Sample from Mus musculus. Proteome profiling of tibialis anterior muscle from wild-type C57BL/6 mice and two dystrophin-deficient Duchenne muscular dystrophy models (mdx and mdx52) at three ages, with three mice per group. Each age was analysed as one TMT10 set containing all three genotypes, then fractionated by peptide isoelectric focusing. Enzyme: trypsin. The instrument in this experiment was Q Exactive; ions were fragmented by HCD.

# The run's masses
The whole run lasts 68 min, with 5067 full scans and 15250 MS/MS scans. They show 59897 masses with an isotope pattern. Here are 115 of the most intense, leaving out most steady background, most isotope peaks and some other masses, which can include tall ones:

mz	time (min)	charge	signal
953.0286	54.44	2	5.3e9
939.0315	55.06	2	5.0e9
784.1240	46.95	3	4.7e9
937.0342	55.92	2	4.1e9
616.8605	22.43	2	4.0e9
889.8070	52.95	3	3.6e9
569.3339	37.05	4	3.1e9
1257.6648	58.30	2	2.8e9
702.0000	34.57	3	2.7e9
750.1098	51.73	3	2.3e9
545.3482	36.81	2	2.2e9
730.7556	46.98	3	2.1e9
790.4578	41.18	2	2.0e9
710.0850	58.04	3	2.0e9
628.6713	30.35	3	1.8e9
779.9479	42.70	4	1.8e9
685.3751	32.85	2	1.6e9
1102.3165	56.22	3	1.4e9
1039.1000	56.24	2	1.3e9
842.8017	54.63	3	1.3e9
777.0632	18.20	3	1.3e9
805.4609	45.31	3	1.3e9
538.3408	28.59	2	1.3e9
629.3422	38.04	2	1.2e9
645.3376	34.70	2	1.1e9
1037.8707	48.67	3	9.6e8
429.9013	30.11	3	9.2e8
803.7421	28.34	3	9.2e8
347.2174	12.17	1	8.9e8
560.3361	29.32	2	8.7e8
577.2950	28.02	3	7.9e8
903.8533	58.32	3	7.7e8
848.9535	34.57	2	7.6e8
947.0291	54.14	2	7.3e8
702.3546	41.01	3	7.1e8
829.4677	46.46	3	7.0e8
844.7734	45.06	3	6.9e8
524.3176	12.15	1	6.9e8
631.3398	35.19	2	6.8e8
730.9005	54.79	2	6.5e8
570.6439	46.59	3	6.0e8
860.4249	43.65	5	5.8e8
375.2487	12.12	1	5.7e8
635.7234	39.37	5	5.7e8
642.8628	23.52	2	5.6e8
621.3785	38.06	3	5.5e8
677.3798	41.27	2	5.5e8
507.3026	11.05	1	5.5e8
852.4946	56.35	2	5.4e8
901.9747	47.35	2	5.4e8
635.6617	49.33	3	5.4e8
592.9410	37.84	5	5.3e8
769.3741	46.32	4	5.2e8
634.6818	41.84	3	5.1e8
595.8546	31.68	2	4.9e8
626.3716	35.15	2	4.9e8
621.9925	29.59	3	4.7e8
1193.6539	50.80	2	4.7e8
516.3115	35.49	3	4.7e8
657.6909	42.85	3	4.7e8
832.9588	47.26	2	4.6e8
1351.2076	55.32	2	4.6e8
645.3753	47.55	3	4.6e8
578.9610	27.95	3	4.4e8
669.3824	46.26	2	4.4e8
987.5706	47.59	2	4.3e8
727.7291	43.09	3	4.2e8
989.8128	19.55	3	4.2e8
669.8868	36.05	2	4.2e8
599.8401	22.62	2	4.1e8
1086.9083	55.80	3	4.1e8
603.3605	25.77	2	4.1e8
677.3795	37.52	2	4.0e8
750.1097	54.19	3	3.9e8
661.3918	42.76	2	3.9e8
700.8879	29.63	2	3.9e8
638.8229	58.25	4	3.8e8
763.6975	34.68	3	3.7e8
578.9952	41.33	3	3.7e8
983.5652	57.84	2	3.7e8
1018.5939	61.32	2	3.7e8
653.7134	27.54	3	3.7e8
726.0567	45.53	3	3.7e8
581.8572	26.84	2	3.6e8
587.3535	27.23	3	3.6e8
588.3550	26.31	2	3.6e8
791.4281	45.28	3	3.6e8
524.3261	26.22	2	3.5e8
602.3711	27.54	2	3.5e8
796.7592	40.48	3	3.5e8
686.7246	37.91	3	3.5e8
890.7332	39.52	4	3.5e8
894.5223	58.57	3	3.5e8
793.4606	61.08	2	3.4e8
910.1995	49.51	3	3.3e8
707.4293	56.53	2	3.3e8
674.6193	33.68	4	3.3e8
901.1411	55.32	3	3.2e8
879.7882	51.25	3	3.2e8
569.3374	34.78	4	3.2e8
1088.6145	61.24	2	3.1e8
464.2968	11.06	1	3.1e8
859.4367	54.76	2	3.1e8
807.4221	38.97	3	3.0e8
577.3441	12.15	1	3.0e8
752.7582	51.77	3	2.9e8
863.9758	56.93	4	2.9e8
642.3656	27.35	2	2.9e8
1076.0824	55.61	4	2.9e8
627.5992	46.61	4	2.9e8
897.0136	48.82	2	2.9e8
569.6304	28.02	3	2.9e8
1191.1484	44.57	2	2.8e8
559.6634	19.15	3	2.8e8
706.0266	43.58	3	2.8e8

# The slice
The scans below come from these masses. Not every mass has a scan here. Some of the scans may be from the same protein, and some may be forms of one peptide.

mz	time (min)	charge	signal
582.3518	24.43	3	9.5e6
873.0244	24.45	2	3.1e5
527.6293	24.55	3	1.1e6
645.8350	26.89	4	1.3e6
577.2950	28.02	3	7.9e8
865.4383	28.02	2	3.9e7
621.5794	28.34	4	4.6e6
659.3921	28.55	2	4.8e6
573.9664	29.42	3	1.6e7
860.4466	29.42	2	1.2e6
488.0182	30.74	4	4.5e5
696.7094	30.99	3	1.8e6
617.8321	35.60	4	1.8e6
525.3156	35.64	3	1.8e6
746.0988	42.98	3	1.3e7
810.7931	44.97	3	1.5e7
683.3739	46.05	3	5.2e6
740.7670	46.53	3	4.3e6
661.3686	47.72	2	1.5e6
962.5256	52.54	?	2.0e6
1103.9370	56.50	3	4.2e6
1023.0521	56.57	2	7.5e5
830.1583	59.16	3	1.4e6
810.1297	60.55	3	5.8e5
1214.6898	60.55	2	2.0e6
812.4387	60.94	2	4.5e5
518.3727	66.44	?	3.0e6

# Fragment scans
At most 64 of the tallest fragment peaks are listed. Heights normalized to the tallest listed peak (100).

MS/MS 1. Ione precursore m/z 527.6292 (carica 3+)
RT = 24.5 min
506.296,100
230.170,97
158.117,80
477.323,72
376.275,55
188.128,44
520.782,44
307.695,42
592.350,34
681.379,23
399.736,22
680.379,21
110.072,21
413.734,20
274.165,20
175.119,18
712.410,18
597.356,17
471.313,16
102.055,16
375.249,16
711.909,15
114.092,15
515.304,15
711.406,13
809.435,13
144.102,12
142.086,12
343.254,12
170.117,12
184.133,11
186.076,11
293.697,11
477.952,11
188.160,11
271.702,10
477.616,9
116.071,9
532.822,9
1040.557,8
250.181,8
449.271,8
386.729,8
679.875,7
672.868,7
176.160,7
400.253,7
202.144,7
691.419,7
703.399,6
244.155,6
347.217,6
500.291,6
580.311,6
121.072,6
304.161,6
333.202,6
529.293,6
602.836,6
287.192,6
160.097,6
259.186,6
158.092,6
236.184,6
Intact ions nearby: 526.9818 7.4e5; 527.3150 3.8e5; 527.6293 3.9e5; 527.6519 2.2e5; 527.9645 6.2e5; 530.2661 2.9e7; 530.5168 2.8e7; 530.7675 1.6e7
ID: [+229.1629]-LRDM[+15.9949]EVDTK[+229.1629] (almost certain)
Protein: General transcription factor 3C polypeptide 1 (Gtf3c1, Q8K284)
Marked peaks: 102.055 E immonium, 230.170 intact tag, 250.181 b2++, 307.695 b3++, 343.254 b1, 376.275 y1, 477.323 y2, 506.296 prec-CH4SO+++, 592.350 y3, 597.356 b3-NH3, 691.419 y4, 1040.557 b7-CH4SO

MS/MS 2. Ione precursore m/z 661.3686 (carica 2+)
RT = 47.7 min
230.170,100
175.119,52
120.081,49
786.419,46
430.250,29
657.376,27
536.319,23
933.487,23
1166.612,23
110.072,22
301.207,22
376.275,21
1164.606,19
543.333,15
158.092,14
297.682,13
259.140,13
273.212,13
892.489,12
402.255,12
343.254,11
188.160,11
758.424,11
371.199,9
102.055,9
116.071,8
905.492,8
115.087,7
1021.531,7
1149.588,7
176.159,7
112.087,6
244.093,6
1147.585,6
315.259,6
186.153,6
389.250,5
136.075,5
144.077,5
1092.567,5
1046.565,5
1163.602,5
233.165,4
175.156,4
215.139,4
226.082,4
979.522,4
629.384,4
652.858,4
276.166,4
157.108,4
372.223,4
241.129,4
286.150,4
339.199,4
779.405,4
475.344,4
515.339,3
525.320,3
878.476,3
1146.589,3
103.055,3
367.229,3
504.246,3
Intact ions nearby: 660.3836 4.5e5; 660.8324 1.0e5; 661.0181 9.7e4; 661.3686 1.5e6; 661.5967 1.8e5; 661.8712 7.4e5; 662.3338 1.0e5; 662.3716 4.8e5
ID: [+229.1629]-AELNEFLTR (almost certain)
Protein: Small ribosomal subunit protein uS3 (Rps3, P62908)
Marked peaks: 102.055 E immonium, 112.087 R-NH3 immonium, 120.081 F immonium, 157.108 y1-H2O, 158.092 y1-NH3, 175.119 y1, 215.139 int(LT), 226.082 int(NE-H2O), 230.170 intact tag, 244.093 int(NE), 259.140 y2-NH3, 273.212 a1, 276.166 y2, 301.207 b1, 372.223 y3-NH3, 389.250 y3, 402.255 a2, 430.250 b2, 504.246 int(LNEF), 515.339 a3, 525.320 b3-H2O, 536.319 y4, 543.333 b3, 629.384 a4, 652.858 prec-NH3++, 657.376 b4, 758.424 a5, 779.405 y6, 786.419 b5, 892.489 y7, 905.492 a6, 933.487 b6, 1021.531 y8, 1046.565 b7

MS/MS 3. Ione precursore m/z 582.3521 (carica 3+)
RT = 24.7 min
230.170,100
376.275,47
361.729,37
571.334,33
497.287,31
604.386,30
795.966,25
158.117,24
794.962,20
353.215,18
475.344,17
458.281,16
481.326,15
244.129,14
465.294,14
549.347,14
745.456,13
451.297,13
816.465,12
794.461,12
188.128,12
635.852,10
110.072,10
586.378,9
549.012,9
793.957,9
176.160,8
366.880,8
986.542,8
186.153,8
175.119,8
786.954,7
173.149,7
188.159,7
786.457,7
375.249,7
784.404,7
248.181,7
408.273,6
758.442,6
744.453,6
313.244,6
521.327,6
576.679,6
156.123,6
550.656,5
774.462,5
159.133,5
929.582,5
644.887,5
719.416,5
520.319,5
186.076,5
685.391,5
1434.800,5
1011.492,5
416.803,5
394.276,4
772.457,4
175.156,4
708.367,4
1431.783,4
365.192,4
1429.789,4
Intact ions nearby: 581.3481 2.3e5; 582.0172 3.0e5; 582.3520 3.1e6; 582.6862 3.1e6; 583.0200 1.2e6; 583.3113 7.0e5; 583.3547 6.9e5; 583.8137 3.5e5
ID: [+229.1629]-K[+100.0160]K[+229.1629]NPDEVK[+229.1629] (highly likely)
Protein: Parvalbumin alpha (Pvalb, P32848)
Marked peaks: 230.170 intact tag, 376.275 y1, 408.273 b2++, 458.281 b1, 465.294 b3++, 475.344 y2, 571.334 b5++, 576.679 prec-NH3+++, 586.378 y3-H2O, 604.386 y3, 635.852 b6++, 685.391 b7++, 719.416 y4, 816.465 y5, 929.582 b3

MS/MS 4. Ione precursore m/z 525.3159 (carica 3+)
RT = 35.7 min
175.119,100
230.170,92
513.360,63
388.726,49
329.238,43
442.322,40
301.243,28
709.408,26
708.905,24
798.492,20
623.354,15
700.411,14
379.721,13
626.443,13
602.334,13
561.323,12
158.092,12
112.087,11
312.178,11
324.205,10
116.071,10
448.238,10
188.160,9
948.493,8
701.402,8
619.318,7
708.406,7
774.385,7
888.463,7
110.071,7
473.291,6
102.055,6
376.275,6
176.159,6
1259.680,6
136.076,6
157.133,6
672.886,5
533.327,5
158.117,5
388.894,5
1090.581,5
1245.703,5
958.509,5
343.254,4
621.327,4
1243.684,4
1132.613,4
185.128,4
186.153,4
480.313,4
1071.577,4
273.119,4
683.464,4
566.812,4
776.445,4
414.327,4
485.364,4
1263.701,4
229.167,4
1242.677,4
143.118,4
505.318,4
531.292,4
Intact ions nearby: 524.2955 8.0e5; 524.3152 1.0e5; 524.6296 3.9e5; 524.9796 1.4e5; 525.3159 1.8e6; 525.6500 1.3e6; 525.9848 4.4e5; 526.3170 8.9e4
ID: [+229.1629]-VLAIGDEK[+229.1629]DR (almost certain)
Protein: General transcription factor 3C polypeptide 1 (Gtf3c1, Q8K284)
Marked peaks: 102.055 E immonium, 112.087 R-NH3 immonium, 157.133 int(LA-CO), 158.092 y1-NH3, 175.119 y1, 185.128 int(LA), 230.170 intact tag, 273.119 y2-NH3, 301.243 a1, 324.205 y3++, 329.238 b1, 379.721 y4-H2O++, 388.726 y4++, 414.327 a2, 442.322 b2, 473.291 int(K[+229.1629]D), 485.364 a3, 513.360 b3, 531.292 y7++, 566.812 y8++, 602.334 int(DEK[+229.1629]), 623.354 y9++, 626.443 b4, 683.464 b5, 700.411 b9++, 776.445 y4, 798.492 b6, 948.493 y6, 1132.613 y8, 1245.703 y9

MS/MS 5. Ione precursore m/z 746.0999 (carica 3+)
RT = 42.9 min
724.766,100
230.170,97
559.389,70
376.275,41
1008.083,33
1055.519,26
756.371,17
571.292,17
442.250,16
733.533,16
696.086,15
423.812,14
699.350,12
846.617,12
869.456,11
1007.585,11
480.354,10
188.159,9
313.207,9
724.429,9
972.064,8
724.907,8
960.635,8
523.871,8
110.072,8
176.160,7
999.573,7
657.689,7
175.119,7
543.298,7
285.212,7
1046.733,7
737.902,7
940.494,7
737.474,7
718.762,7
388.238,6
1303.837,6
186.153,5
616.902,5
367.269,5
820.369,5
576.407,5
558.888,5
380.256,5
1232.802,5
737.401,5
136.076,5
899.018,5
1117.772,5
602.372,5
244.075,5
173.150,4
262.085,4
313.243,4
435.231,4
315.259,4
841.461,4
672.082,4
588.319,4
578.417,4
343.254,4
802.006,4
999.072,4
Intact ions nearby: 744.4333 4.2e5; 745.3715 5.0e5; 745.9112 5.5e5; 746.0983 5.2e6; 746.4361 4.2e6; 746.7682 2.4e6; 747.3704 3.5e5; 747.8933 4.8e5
ID: [+229.1629]-M[+15.9949]EEQGLADASLLK[+229.1629]K[+229.1629] (almost certain)
Protein: Ataxin-10 (Atxn10, P28658)
Marked peaks: 230.170 intact tag, 367.269 y2++, 376.275 y1, 423.812 y3++, 442.250 b2-CH4SO, 480.354 y4++, 523.871 y5++, 559.389 y6++, 571.292 b3-CH4SO, 616.902 y7++, 699.350 b4-CH4SO, 724.766 prec-CH4SO+++, 733.533 y2, 737.474 y10++, 756.371 b5-CH4SO, 820.369 b5, 846.617 y3, 869.456 b6-CH4SO, 940.494 b7-CH4SO, 1046.733 y5, 1055.519 b8-CH4SO, 1117.772 y6, 1232.802 y7, 1303.837 y8

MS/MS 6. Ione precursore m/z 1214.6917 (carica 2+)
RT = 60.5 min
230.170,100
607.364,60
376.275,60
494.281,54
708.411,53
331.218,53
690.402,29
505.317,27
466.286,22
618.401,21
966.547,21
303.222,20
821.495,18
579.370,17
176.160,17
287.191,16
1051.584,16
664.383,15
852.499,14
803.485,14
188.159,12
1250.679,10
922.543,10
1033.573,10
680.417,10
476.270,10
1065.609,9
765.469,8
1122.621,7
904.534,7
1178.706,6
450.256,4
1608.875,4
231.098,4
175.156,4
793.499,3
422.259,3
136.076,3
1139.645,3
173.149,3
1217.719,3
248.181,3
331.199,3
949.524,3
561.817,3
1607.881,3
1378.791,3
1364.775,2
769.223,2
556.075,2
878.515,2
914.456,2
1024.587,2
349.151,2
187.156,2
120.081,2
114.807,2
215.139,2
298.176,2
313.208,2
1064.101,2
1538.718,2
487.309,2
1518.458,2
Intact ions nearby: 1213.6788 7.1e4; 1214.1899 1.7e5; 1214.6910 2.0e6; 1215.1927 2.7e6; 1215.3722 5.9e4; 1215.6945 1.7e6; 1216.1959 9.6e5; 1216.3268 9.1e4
ID: [+229.1629]-TYLTITEAQLVNSFLEK[+229.1629] (almost certain)
Protein: RRP12-like protein (Rrp12, Q6P5B0)
Marked peaks: 120.081 F immonium, 136.076 Y immonium, 215.139 int(LT), 230.170 intact tag, 231.098 int(TE), 303.222 a1, 331.218 b1, 349.151 int(NSF), 376.275 y1, 466.286 a2, 476.270 b2-H2O, 487.309 y2-H2O, 494.281 b2, 505.317 y2, 579.370 a3, 607.364 b3, 618.401 y3, 680.417 a4, 690.402 b4-H2O, 708.411 b4, 765.469 y4, 793.499 a5, 803.485 b5-H2O, 821.495 b5, 852.499 y5, 904.534 b6-H2O, 922.543 b6, 949.524 y6-NH3, 966.547 y6, 1033.573 b7-H2O, 1051.584 b7, 1065.609 y7, 1122.621 b8, 1178.706 y8, 1250.679 b9, 1607.881 y12, 1608.875 y12 isotope

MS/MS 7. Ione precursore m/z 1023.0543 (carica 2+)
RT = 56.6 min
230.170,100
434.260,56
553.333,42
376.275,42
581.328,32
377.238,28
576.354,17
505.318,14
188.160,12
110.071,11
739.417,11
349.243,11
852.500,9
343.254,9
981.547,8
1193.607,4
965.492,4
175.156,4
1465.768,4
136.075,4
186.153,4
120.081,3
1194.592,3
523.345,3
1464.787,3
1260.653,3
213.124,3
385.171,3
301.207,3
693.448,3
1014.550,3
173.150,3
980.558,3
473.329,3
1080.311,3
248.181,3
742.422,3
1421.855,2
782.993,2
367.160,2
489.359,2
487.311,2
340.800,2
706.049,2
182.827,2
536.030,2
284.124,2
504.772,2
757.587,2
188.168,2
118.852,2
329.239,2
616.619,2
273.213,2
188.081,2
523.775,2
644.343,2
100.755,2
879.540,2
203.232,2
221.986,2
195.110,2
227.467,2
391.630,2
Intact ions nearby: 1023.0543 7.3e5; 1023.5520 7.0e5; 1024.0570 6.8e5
ID: [+229.1629]-FGFPE[+14.0157]GSVELYAEK[+229.1629] (highly likely)
Protein: Small ribosomal subunit protein uS3 (Rps3, P62908)
Marked peaks: 120.081 F immonium, 136.075 Y immonium, 230.170 intact tag, 349.243 a1, 376.275 y1, 377.238 b1, 385.171 int(PE[+14.0157]GS), 434.260 b2, 487.311 y2-H2O, 505.318 y2, 553.333 a3, 576.354 y3, 581.328 b3, 739.417 y4, 852.500 y5, 965.492 b7, 981.547 y6, 1193.607 b9, 1464.787 y11

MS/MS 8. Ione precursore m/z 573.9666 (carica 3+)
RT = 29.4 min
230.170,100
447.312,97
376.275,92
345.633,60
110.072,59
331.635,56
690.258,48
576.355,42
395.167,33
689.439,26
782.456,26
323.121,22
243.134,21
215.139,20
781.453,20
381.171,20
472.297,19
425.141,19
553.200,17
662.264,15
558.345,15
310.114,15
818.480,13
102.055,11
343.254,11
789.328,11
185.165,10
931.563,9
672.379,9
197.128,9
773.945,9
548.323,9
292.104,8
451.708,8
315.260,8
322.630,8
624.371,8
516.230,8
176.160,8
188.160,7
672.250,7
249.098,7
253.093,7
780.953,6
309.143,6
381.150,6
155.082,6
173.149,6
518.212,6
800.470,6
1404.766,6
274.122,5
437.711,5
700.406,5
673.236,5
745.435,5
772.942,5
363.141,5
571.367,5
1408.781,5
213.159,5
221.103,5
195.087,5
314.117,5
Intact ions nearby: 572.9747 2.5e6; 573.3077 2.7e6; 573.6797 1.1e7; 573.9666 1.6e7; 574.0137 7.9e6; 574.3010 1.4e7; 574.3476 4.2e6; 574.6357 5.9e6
ID: DGHDQHVLELEAK[+229.1629] (almost certain)
Protein: CAP-Gly domain-containing linker protein 1 (Clip1, Q922J3)
Marked peaks: 102.055 E immonium, 110.072 H immonium, 185.165 int(VL-CO), 195.087 int(GH), 213.159 int(VL), 215.139 int(LE-CO), 230.170 intact tag, 243.134 int(LE), 253.093 int(HD), 292.104 b3-H2O, 310.114 b3, 345.633 b6++, 376.275 y1, 381.150 int(HDQ), 395.167 b7++, 425.141 b4, 447.312 y2, 451.708 b8++, 516.230 b9++, 518.212 int(HDQH), 553.200 b5, 558.345 y3-H2O, 576.355 y3, 662.264 a6, 672.250 b6-H2O, 673.236 b6-NH3, 689.439 y4, 690.258 b6, 789.328 b7, 800.470 y5-H2O, 818.480 y5, 931.563 y6

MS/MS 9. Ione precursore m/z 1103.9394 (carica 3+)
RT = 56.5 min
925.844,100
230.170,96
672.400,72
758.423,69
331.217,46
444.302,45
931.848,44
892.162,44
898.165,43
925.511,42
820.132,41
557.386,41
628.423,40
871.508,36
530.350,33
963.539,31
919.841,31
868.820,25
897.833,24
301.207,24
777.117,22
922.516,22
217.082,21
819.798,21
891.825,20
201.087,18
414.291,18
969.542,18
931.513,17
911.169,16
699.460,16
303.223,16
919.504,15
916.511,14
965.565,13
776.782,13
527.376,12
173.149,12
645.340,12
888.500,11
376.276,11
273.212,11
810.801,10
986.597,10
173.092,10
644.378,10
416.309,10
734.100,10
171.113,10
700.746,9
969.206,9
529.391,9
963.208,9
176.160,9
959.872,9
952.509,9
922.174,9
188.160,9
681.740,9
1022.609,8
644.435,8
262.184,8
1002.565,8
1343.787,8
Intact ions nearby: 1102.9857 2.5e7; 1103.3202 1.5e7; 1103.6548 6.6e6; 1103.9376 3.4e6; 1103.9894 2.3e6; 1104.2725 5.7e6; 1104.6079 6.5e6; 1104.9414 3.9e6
ID: [+229.1629]-TLLAAGDK[+229.1629]DGDGK[+229.1629]IGVEEFSTLVAES (highly likely)
Protein: Parvalbumin alpha (Pvalb, P32848)
Marked peaks: 217.082 y2-H2O, 230.170 intact tag, 303.223 a1, 331.217 b1, 416.309 a2, 444.302 b2, 529.391 a3, 557.386 b3, 628.423 b4, 645.340 int(GDK[+229.1629]D), 672.400 b9++, 699.460 b5, 758.423 b11++, 871.508 b7, 965.565 b13++, 1343.787 b9

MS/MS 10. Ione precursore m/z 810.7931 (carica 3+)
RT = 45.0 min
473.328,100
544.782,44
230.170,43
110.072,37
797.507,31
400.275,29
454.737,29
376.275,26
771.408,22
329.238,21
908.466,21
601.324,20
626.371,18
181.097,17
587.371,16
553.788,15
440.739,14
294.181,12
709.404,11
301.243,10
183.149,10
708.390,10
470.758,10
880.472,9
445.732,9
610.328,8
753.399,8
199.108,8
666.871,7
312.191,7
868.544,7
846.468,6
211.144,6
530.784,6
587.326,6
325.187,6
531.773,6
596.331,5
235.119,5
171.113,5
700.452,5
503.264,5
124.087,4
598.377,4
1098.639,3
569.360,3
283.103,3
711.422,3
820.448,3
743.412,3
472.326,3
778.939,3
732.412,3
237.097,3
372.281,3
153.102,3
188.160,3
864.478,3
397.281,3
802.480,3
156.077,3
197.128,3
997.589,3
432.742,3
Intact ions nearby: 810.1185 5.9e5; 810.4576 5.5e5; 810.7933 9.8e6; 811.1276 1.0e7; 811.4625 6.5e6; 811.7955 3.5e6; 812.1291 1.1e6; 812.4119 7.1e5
ID: [+229.1629]-VAP[+15.9949]EEHPTLLTEAPLNPK[+229.1629] (about even)
Protein: Actin, alpha skeletal muscle (Acta1, P68134) (or a close relative), if the peptide is right
Marked peaks: 110.072 H immonium, 171.113 int(PT-CO), 181.097 int(PT-H2O), 183.149 int(PL-CO), 199.108 int(PT), 211.144 int(PL), 230.170 intact tag, 235.119 int(HP), 294.181 int(PTL-H2O), 301.243 a1, 312.191 int(PTL), 325.187 int(PLN), 329.238 b1, 372.281 a2, 376.275 y1, 400.275 b2, 445.732 b6-H2O++, 454.737 b6++, 473.328 y2, 503.264 b7++, 544.782 b8-H2O++, 553.788 b8++, 569.360 y3-H2O, 587.371 y3, 601.324 b9-H2O++, 610.328 b9++, 666.871 b10++, 700.452 y4, 708.390 b11-H2O++, 743.412 a5, 753.399 b5-H2O, 771.408 b5, 797.507 y5, 868.544 y6, 880.472 a6, 908.466 b6, 997.589 y7, 1098.639 y8

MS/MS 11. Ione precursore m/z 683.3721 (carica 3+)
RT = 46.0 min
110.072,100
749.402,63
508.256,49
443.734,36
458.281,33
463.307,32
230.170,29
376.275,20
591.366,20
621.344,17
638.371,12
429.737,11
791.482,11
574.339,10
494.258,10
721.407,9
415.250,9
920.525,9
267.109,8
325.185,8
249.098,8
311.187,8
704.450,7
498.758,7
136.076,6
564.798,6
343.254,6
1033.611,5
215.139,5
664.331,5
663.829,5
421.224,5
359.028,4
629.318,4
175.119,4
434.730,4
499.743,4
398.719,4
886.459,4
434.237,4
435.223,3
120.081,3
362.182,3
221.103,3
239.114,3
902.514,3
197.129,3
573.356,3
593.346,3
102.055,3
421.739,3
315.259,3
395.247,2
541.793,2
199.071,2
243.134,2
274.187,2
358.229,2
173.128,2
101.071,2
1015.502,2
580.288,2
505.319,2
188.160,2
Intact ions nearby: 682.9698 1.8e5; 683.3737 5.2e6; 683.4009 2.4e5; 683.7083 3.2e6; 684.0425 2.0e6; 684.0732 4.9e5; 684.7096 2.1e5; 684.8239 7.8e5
ID: [+229.1629]-LDYQHEIESLQSK[+229.1629] (almost certain)
Protein: CAP-Gly domain-containing linker protein 1 (Clip1, Q922J3)
Marked peaks: 101.071 Q immonium, 102.055 E immonium, 110.072 H immonium, 136.076 Y immonium, 215.139 int(EI-CO), 230.170 intact tag, 239.114 int(HE-CO), 243.134 int(EI), 249.098 int(HE-H2O), 267.109 int(HE), 315.259 a1, 343.254 b1, 376.275 y1, 434.730 b5-H2O++, 435.223 b5-NH3++, 443.734 b5++, 458.281 b2, 463.307 y2, 499.743 b6-NH3++, 508.256 b6++, 564.798 b7++, 573.356 y3-H2O, 574.339 y3-NH3, 591.366 y3, 593.346 a3, 621.344 b3, 629.318 b8++, 663.829 b9-H2O++, 664.331 b9-H2O++ isotope, 704.450 y4, 721.407 a4, 749.402 b4, 791.482 y5, 886.459 b5, 902.514 y6-H2O, 920.525 y6, 1015.502 b6, 1033.611 y7

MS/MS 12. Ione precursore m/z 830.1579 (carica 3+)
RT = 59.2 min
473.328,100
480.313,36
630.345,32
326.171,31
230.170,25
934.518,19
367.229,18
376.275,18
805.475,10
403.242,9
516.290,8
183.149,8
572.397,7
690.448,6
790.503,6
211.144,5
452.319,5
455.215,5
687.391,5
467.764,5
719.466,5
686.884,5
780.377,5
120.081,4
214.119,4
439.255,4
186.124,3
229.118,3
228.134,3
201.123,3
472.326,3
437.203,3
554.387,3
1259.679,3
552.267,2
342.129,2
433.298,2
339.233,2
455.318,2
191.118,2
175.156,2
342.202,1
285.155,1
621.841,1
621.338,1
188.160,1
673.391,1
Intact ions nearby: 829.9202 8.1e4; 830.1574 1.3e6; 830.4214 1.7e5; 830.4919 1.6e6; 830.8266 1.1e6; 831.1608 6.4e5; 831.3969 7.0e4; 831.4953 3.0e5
ID: [+229.1629]-HIPLDEPIDLLNVAFVPK[+229.1629] (almost certain)
Protein: Asparagine synthetase domain-containing protein 1 (Asnsd1, Q8BFS9)
Marked peaks: 120.081 F immonium, 183.149 int(IP-CO), 186.124 int(NV-CO), 201.123 int(LD-CO), 211.144 int(IP), 214.119 int(NV), 228.134 int(LN), 229.118 int(LD), 230.170 intact tag, 285.155 int(NVA), 326.171 int(PLD), 339.233 a1, 342.129 int(DEP), 342.202 int(IDL), 367.229 b1, 376.275 y1, 403.242 b5++, 439.255 int(IPLD), 452.319 a2, 455.215 int(PLDE), 455.318 y2-H2O, 467.764 b6++, 473.328 y2, 480.313 b2, 516.290 b7++, 552.267 int(PLDEP), 554.387 y3-H2O, 572.397 y3, 621.338 b9-H2O++, 621.841 b9-H2O++ isotope, 630.345 b9++, 686.884 b10++, 687.391 b10++ isotope, 690.448 b4, 719.466 y4, 790.503 y5, 805.475 b5, 934.518 b6, 1259.679 b9

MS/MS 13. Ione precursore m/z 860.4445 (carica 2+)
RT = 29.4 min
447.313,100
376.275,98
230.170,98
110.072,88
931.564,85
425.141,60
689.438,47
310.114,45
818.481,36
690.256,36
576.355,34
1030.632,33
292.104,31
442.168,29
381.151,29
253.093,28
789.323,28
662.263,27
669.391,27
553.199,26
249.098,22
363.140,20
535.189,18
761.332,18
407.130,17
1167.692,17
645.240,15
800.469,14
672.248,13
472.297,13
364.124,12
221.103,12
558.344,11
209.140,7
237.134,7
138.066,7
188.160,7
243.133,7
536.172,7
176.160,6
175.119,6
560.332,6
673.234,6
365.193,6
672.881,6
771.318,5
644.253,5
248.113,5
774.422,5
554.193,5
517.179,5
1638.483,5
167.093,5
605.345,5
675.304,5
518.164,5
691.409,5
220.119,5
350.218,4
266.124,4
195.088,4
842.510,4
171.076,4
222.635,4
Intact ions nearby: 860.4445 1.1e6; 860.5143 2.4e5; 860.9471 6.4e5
The same neutral mass as scan 8, at another charge and at about the same time. The peaks in common include scan 8's b6, b7, y1, y2, y3, y4, y5 and y6.
ID: DGHDQHVLELEAK[+229.1629] (almost certain)
Protein: CAP-Gly domain-containing linker protein 1 (Clip1, Q922J3)
Marked peaks: 110.072 H immonium, 167.093 int(GH-CO), 195.088 int(GH), 209.140 int(HV-CO), 230.170 intact tag, 237.134 int(HV), 243.133 int(LE), 253.093 int(HD), 266.124 int(QH), 292.104 b3-H2O, 310.114 b3, 350.218 int(HVL), 365.193 int(QHV), 376.275 y1, 381.151 int(HDQ), 407.130 b4-H2O, 425.141 b4, 447.313 y2, 535.189 b5-H2O, 536.172 b5-NH3, 553.199 b5, 558.344 y3-H2O, 576.355 y3, 662.263 a6, 672.248 b6-H2O, 673.234 b6-NH3, 689.438 y4, 690.256 b6, 761.332 a7, 771.318 b7-H2O, 774.422 y11++, 789.323 b7, 800.469 y5-H2O, 818.481 y5, 931.564 y6, 1030.632 y7, 1167.692 y8

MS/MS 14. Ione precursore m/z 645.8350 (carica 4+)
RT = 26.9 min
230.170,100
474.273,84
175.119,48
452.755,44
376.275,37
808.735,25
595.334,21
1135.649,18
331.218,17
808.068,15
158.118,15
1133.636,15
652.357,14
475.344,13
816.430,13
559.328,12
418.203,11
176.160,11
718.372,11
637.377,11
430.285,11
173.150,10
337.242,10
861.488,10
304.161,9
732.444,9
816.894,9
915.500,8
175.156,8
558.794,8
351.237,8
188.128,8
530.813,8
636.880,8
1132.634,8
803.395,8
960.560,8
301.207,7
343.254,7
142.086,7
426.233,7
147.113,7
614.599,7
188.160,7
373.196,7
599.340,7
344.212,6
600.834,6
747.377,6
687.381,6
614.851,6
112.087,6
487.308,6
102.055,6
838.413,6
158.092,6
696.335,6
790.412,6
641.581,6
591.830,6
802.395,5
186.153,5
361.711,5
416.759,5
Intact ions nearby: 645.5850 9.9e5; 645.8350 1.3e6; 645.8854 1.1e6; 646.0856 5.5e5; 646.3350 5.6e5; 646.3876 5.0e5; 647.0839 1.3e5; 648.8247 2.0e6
ID: [+229.1629]-NK[+229.1629]MDLENC[+57.0215]PDK[+229.1629]ENER at M+1 (almost certain)
Protein: LIM and calponin homology domains 1 (Limch1, A0A571BG24)
Marked peaks: 102.055 E immonium, 112.087 R-NH3 immonium, 158.092 y1-NH3, 175.119 y1, 230.170 intact tag, 304.161 y2, 344.212 b1, 351.237 b2++, 416.759 b3++, 418.203 y3, 452.755 y5++, 474.273 b4++, 530.813 b5++, 558.794 y7++, 595.334 b6++, 652.357 b7++, 816.894 y11++, 838.413 b10++

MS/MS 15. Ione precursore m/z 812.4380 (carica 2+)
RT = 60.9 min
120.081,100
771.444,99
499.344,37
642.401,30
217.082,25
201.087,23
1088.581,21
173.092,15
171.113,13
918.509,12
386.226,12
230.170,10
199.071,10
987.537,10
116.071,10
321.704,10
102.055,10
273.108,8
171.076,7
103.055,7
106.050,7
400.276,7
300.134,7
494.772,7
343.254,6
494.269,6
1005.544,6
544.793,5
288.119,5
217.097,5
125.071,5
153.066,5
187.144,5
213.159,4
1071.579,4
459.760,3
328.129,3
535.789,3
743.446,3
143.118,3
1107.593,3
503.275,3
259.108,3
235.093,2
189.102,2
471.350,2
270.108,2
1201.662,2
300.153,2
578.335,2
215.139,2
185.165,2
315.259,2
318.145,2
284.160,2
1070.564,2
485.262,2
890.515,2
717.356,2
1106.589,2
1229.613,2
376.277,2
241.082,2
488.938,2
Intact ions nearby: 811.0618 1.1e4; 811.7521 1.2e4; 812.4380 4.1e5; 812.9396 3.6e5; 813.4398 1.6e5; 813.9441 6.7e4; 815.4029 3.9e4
ID: [+229.1629]-IGVE[+14.0157]EFSTLVAES (highly likely)
Protein: Parvalbumin alpha (Pvalb, P32848)
Marked peaks: 102.055 E immonium, 106.050 y1, 120.081 F immonium, 143.118 int(VA-CO), 171.113 int(VA), 173.092 int(AE-CO), 185.165 int(LV-CO), 187.144 int(TL-CO), 201.087 int(AE), 213.159 int(LV), 215.139 int(TL), 217.082 y2-H2O, 230.170 intact tag, 235.093 y2, 273.108 int(E[+14.0157]E), 288.119 y3-H2O, 300.153 int(GVE[+14.0157]), 315.259 a1, 343.254 b1, 400.276 b2, 471.350 a3, 499.344 b3, 642.401 b4, 743.446 a5, 771.444 b5, 890.515 a6, 918.509 b6, 987.537 b7-H2O, 1005.544 b7, 1088.581 b8-H2O, 1106.589 b8, 1201.662 b9-H2O

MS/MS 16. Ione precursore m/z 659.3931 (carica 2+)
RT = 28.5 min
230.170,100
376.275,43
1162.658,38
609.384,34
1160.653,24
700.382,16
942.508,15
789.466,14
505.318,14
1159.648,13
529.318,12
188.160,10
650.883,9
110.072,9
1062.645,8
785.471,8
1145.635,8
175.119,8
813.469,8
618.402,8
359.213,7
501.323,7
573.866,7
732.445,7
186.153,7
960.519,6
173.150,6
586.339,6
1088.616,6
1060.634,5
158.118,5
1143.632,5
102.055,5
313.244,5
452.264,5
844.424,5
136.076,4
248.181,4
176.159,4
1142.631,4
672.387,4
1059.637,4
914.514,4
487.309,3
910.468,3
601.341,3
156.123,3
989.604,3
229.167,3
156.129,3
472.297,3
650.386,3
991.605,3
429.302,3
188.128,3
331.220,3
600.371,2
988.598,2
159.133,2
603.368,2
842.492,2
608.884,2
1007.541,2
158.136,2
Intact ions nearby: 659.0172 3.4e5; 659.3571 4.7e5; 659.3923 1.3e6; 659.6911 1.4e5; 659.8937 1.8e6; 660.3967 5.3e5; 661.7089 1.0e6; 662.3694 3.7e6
ID: [+229.1629]-INENLEK[+229.1629] (about even)
Protein: Vomeromodulin (Bpifb9a, Q80XI7), if the peptide is right
Marked peaks: 102.055 E immonium, 230.170 intact tag, 376.275 y1, 429.302 a2, 487.309 y2-H2O, 505.318 y2, 586.339 b3, 618.402 y3, 650.386 prec-H2O++, 650.883 prec-NH3++, 672.387 a4, 700.382 b4, 732.445 y4, 785.471 a5, 813.469 b5, 914.514 a6, 942.508 b6

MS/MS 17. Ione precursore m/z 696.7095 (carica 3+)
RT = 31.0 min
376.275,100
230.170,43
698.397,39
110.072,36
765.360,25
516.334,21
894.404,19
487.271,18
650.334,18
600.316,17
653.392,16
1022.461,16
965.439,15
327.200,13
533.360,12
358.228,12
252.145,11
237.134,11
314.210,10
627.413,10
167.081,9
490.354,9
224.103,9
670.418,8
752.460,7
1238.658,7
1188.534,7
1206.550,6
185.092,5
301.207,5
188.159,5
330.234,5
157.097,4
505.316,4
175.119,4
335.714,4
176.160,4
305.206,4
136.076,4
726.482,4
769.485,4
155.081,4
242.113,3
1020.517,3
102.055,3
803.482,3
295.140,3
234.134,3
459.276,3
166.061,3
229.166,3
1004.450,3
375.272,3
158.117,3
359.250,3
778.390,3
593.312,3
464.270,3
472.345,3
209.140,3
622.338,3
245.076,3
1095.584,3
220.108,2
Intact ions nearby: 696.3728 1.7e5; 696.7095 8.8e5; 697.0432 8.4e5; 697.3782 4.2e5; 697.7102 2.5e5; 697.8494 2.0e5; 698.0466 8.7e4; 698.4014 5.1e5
ID: [+229.1629]-QEYDEAGPSIVHR[+0.9840]K[+229.1629] (highly likely)
Protein: Actin, alpha skeletal muscle (Acta1, P68134) (or a close relative)
Marked peaks: 102.055 E immonium, 110.072 H immonium, 136.076 Y immonium, 155.081 int(GP), 157.097 int(PS-CO), 167.081 int(PS-H2O), 185.092 int(PS), 209.140 int(VH-CO), 224.103 int(GPS-H2O), 230.170 intact tag, 237.134 int(VH), 242.113 int(GPS), 245.076 int(DE), 327.200 y3-NH3++, 330.234 a1, 335.714 y3++, 358.228 b1, 359.250 y1-NH3, 376.275 y1, 459.276 a2, 487.271 b2, 516.334 y2-NH3, 533.360 y2, 622.338 a3, 650.334 b3, 653.392 y3-NH3, 670.418 y3, 752.460 y4-NH3, 765.360 b4, 769.485 y4, 778.390 b12++, 894.404 b5, 965.439 b6, 1004.450 b7-H2O, 1022.461 b7, 1188.534 b9-H2O, 1206.550 b9

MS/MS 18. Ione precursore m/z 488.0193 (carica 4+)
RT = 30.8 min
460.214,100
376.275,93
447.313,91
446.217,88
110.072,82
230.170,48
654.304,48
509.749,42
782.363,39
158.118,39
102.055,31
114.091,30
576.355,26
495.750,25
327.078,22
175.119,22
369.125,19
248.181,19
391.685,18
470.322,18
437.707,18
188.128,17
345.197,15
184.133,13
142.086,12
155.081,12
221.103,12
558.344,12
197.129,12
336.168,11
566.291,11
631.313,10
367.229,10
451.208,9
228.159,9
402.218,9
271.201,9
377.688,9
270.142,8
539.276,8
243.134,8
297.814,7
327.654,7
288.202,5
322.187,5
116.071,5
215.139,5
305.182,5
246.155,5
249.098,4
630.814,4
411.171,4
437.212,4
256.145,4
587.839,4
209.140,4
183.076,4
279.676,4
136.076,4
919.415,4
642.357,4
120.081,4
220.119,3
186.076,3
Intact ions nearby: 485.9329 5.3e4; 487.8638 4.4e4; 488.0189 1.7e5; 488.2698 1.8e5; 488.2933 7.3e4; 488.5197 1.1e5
Compared with scan 8, this peptide measures about 229.17 Da heavier. Recurring here: that scan's y1, y2 and y3. Moved by the same mass, divided by the ion's charge: that scan's b3 to 539.276, b4 to 654.304, b5 to 782.363, b6 to 919.415, b6++ to 460.214.
ID: [+229.1629]-DGHDQHVLELEAK[+229.1629] (almost certain)
Protein: CAP-Gly domain-containing linker protein 1 (Clip1, Q922J3)
Marked peaks: 102.055 E immonium, 110.072 H immonium, 215.139 int(LE-CO), 230.170 intact tag, 243.134 int(LE), 270.142 b3++, 279.676 y3-H2O++, 327.654 b4++, 345.197 b1, 376.275 y1, 391.685 b5++, 402.218 b2, 447.313 y2, 451.208 b6-H2O++, 460.214 b6++, 509.749 b7++, 539.276 b3, 558.344 y3-H2O, 566.291 b8++, 576.355 y3, 630.814 b9++, 654.304 b4, 782.363 b5, 919.415 b6

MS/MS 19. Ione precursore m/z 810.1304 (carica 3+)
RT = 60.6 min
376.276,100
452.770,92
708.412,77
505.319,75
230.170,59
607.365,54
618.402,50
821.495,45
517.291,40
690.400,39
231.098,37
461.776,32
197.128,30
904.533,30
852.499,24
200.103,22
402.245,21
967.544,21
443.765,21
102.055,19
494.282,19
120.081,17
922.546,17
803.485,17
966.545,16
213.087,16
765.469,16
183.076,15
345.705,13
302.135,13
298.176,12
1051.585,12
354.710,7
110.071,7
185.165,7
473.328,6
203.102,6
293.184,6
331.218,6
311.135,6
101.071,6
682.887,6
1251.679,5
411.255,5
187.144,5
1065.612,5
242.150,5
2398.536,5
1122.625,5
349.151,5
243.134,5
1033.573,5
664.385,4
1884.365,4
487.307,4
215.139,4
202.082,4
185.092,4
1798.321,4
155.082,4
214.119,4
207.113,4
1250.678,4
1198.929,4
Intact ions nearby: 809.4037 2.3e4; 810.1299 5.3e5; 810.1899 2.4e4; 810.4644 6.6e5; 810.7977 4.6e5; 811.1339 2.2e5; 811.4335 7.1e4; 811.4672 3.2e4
Same neutral mass as scan 6, in a different charge state and at about the same time. Shared peaks include that scan's b9, y1, y2, y3, y4, y5, y6 and y7.
ID: [+229.1629]-TYLTITEAQLVNSFLEK[+229.1629] (almost certain)
Protein: RRP12-like protein (Rrp12, Q6P5B0)
Marked peaks: 101.071 Q immonium, 102.055 E immonium, 120.081 F immonium, 187.144 int(LT-CO), 197.128 int(LT-H2O), 200.103 int(AQ), 202.082 int(NS), 203.102 int(TE-CO), 213.087 int(TE-H2O), 214.119 int(VN), 215.139 int(LT), 230.170 intact tag, 231.098 int(TE), 242.150 int(QL), 243.134 int(LE), 302.135 int(TEA), 331.218 b1, 349.151 int(NSF), 376.276 y1, 487.307 y2-H2O, 494.282 b2, 505.319 y2, 607.365 b3, 618.402 y3, 690.400 b4-H2O, 708.412 b4, 765.469 y4, 803.485 b5-H2O, 821.495 b5, 852.499 y5, 904.533 b6-H2O, 922.546 b6, 966.545 y6, 1033.573 b7-H2O, 1051.585 b7, 1065.612 y7, 1122.625 b8, 1250.678 b9, 1251.679 b9 isotope

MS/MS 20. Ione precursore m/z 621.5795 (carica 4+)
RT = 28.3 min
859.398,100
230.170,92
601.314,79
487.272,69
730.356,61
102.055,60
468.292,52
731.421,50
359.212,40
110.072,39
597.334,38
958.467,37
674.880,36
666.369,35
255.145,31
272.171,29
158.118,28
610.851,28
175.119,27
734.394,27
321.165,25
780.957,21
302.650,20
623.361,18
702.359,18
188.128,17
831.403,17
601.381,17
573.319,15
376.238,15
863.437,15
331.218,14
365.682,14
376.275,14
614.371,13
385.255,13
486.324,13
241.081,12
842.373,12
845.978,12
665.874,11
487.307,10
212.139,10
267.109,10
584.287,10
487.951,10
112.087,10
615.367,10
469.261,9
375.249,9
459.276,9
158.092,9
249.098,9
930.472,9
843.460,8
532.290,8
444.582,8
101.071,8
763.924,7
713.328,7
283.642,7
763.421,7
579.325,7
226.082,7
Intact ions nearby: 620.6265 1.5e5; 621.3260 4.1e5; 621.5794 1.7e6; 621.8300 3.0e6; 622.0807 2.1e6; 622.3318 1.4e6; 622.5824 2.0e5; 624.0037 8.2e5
ID: [+229.1629]-EQNEEVIQK[+229.1629]EHEM[+15.9949]LPR (almost certain)
Protein: LIM and calponin homology domains 1 (Limch1, A0A571BG24)
Marked peaks: 101.071 Q immonium, 102.055 E immonium, 110.072 H immonium, 112.087 R-NH3 immonium, 158.092 y1-NH3, 175.119 y1, 230.170 intact tag, 249.098 int(EH-H2O), 255.145 y2-NH3, 267.109 int(EH), 272.171 y2, 331.218 a1, 359.212 b1, 385.255 y3, 459.276 a2, 468.292 y4-CH4SO, 469.261 b2-H2O, 486.324 int(QK[+229.1629]), 487.272 b2, 487.307 int(K[+229.1629]E), 532.290 y4, 573.319 a3, 584.287 b3-NH3, 597.334 y5-CH4SO, 601.314 b3, 615.367 int(QK[+229.1629]E), 702.359 a4, 713.328 b4-NH3, 730.356 b4, 731.421 y10-CH4SO++, 734.394 y6-CH4SO, 763.421 y10++, 763.924 y10++ isotope, 831.403 a5, 842.373 b5-NH3, 843.460 b10++, 859.398 b5, 863.437 y7-CH4SO, 930.472 a6, 958.467 b6

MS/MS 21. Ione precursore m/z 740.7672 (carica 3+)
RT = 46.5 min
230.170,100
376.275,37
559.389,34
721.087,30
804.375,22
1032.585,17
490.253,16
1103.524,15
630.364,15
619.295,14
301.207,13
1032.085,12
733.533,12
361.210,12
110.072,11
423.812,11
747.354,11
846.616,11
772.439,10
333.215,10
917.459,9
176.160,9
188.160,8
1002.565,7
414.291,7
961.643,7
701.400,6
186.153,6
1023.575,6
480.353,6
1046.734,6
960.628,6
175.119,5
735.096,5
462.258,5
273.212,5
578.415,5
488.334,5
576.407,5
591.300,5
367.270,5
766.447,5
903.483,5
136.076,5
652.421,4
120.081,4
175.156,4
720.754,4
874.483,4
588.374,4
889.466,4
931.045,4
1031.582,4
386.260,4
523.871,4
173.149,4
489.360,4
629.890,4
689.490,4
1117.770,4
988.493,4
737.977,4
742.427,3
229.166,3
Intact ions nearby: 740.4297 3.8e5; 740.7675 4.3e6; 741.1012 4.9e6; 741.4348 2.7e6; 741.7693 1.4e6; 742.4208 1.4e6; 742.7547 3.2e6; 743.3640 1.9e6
Relative to scan 5, this peptide measures about 16.00 Da lighter. The peaks in common include that scan's y2++, y3, y3++, y4++, y5, y5++, y6 and y6++. Shifted by that mass: that scan's b5 to 804.375.
ID: [+229.1629]-MEEQGLADASLLK[+229.1629]K[+229.1629] (almost certain)
Protein: Ataxin-10 (Atxn10, P28658)
Marked peaks: 230.170 intact tag, 333.215 a1, 361.210 b1, 367.270 y2++, 376.275 y1, 423.812 y3++, 462.258 a2, 480.353 y4++, 490.253 b2, 523.871 y5++, 559.389 y6++, 591.300 a3, 619.295 b3, 652.421 y8++, 733.533 y2, 735.096 prec-NH3+++, 747.354 b4, 804.375 b5, 846.616 y3, 889.466 a6, 917.459 b6, 988.493 b7, 1046.734 y5, 1103.524 b8, 1117.770 y6

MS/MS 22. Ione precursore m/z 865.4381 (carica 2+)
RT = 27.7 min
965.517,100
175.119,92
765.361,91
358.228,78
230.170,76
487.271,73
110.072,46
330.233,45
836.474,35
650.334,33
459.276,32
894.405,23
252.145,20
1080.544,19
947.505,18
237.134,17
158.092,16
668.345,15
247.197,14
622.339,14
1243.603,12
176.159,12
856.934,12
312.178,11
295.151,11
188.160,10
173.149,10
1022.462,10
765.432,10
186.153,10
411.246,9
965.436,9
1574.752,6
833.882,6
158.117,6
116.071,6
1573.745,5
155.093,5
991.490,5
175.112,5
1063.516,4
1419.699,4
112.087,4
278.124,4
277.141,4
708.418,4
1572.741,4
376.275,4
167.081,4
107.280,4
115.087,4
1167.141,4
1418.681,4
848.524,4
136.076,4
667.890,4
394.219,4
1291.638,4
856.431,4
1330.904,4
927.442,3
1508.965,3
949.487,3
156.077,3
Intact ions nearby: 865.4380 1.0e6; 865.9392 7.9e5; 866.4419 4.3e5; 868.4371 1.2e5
Relative to scan 17, the neutral mass is about 358.25 Da lighter. Shared peaks include that scan's b1, b2, b3, b4, b5, b6 and b7. Moved by the same mass: that scan's y2 to 175.119 (y1 here), y3 to 312.178 (y2 here), y4 to 411.246 (y3 here).
ID: [+229.1629]-QEYDEAGPSIVHR (almost certain)
Protein: Actin, alpha skeletal muscle (Acta1, P68134) (or a close relative)
Marked peaks: 110.072 H immonium, 112.087 R-NH3 immonium, 136.076 Y immonium, 158.092 y1-NH3, 175.119 y1, 230.170 intact tag, 237.134 int(VH), 295.151 y2-NH3, 312.178 y2, 330.233 a1, 358.228 b1, 394.219 y3-NH3, 411.246 y3, 459.276 a2, 487.271 b2, 622.339 a3, 650.334 b3, 708.418 y6, 765.361 b4, 765.432 y7, 836.474 y8, 856.431 prec-H2O++, 856.934 prec-NH3++, 894.405 b5, 947.505 y9-H2O, 965.436 b6, 965.517 y9, 1022.462 b7, 1063.516 y10-NH3, 1080.544 y10, 1243.603 y11

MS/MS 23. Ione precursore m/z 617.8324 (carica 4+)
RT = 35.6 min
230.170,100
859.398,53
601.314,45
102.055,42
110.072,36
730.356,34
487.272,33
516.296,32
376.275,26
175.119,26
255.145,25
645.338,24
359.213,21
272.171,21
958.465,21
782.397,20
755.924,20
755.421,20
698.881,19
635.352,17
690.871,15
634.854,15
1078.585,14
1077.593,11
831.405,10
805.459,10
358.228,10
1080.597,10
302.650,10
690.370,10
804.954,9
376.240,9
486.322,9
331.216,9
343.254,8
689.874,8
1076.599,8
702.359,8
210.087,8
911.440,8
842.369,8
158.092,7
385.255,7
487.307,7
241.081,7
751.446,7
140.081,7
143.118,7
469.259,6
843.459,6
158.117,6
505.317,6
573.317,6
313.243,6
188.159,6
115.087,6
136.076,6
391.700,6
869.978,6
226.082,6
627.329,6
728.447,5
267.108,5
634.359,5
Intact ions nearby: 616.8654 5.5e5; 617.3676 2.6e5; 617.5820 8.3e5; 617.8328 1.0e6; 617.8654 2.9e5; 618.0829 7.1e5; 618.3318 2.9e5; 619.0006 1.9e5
ID: [+229.1629]-EQNEEVIQK[+229.1629]EHEMLPR at M+1 (almost certain)
Protein: LIM and calponin homology domains 1 (Limch1, A0A571BG24)
Marked peaks: 102.055 E immonium, 110.072 H immonium, 158.092 y1-NH3, 175.119 y1, 230.170 intact tag, 255.145 y2-NH3, 267.108 int(EH), 272.171 y2, 331.216 a1, 359.213 b1, 385.255 y3, 391.700 y6++, 469.259 b2-H2O, 486.322 int(QK[+229.1629]), 487.272 b2, 487.307 int(K[+229.1629]E), 516.296 y4, 573.317 a3, 601.314 b3, 627.329 y5-H2O, 634.854 y8++, 635.352 y8++ isotope, 645.338 y5, 689.874 y9-H2O++, 690.370 y9-NH3++, 690.871 y9-NH3++ isotope, 698.881 y9++, 702.359 a4, 728.447 int(IQK[+229.1629]E), 730.356 b4, 755.421 y10++, 755.924 y10++ isotope, 782.397 y6, 804.954 y11++, 805.459 y11++ isotope, 831.405 a5, 842.369 b5-NH3, 843.459 b10++, 859.398 b5, 911.440 y7, 958.465 b6

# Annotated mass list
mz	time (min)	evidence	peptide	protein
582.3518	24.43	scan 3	[+229.1629]-K[+100.0160]K[+229.1629]NPDEVK[+229.1629]	Pvalb
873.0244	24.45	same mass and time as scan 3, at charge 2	[+229.1629]-K[+100.0160]K[+229.1629]NPDEVK[+229.1629]	Pvalb
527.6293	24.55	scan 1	[+229.1629]-LRDM[+15.9949]EVDTK[+229.1629]	Gtf3c1
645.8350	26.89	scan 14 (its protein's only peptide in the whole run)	[+229.1629]-NK[+229.1629]MDLENC[+57.0215]PDK[+229.1629]ENER at M+1	Limch1 (rests on one peptide)
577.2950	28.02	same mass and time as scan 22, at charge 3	[+229.1629]-QEYDEAGPSIVHR	Acta1 (or a close relative)
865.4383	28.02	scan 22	[+229.1629]-QEYDEAGPSIVHR	Acta1 (or a close relative)
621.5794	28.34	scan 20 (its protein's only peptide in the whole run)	[+229.1629]-EQNEEVIQK[+229.1629]EHEM[+15.9949]LPR	Limch1 (rests on one peptide)
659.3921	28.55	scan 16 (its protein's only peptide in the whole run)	[+229.1629]-INENLEK[+229.1629] (only a guess)	Bpifb9a, if the peptide is right (rests on one peptide)
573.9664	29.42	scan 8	DGHDQHVLELEAK[+229.1629]	Clip1
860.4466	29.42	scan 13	DGHDQHVLELEAK[+229.1629]	Clip1
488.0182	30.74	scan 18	[+229.1629]-DGHDQHVLELEAK[+229.1629]	Clip1
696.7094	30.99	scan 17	[+229.1629]-QEYDEAGPSIVHR[+0.9840]K[+229.1629]	Acta1 (or a close relative)
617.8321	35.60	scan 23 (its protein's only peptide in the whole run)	[+229.1629]-EQNEEVIQK[+229.1629]EHEMLPR at M+1	Limch1 (rests on one peptide)
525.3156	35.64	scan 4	[+229.1629]-VLAIGDEK[+229.1629]DR	Gtf3c1
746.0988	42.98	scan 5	[+229.1629]-M[+15.9949]EEQGLADASLLK[+229.1629]K[+229.1629]	Atxn10
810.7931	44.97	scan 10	[+229.1629]-VAP[+15.9949]EEHPTLLTEAPLNPK[+229.1629] (only a guess)	Acta1 (or a close relative), if the peptide is right
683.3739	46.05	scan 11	[+229.1629]-LDYQHEIESLQSK[+229.1629]	Clip1
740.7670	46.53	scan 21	[+229.1629]-MEEQGLADASLLK[+229.1629]K[+229.1629]	Atxn10
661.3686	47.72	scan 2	[+229.1629]-AELNEFLTR	Rps3
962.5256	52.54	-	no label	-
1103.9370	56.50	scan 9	[+229.1629]-TLLAAGDK[+229.1629]DGDGK[+229.1629]IGVEEFSTLVAES	Pvalb
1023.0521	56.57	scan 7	[+229.1629]-FGFPE[+14.0157]GSVELYAEK[+229.1629]	Rps3
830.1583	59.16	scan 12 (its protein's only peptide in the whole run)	[+229.1629]-HIPLDEPIDLLNVAFVPK[+229.1629]	Asnsd1 (rests on one peptide)
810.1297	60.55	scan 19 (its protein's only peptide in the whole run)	[+229.1629]-TYLTITEAQLVNSFLEK[+229.1629]	Rrp12 (rests on one peptide)
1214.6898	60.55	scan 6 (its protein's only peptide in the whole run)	[+229.1629]-TYLTITEAQLVNSFLEK[+229.1629]	Rrp12 (rests on one peptide)
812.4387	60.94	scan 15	[+229.1629]-IGVE[+14.0157]EFSTLVAES	Pvalb
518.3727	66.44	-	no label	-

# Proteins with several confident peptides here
- Scans 1 and 4: 2 peptides of General transcription factor 3C polypeptide 1 (Gtf3c1, Q8K284). These scans cover residues 1396-1405 and 1816-1824 of its 2101 residues.
- Scans 2 and 7: 2 peptides of Small ribosomal subunit protein uS3 (Rps3, P62908). These scans cover residues 19-27 and 77-90 of its 243 residues.
- Scans 3, 9 and 15: 3 peptides of Parvalbumin alpha (Pvalb, P32848). These scans cover residues 38-45 and 85-110 of its 110 residues.
- Scans 8, 11, 13 and 18: 2 peptides of CAP-Gly domain-containing linker protein 1 (Clip1, Q922J3). These scans cover residues 396-408 and 621-633 of its 1391 residues.
- Scans 14, 20 and 23: 2 peptides of LIM and calponin homology domains 1 (Limch1, A0A571BG24). These scans cover residues 740-755 and 1310-1324 of its 1511 residues.
- Scans 17 and 22: 2 peptides of Actin, alpha skeletal muscle (Acta1, P68134). These scans cover residues 362-375 of its 377 residues. Each could also come from a close relative. Scan 10 may belong here too.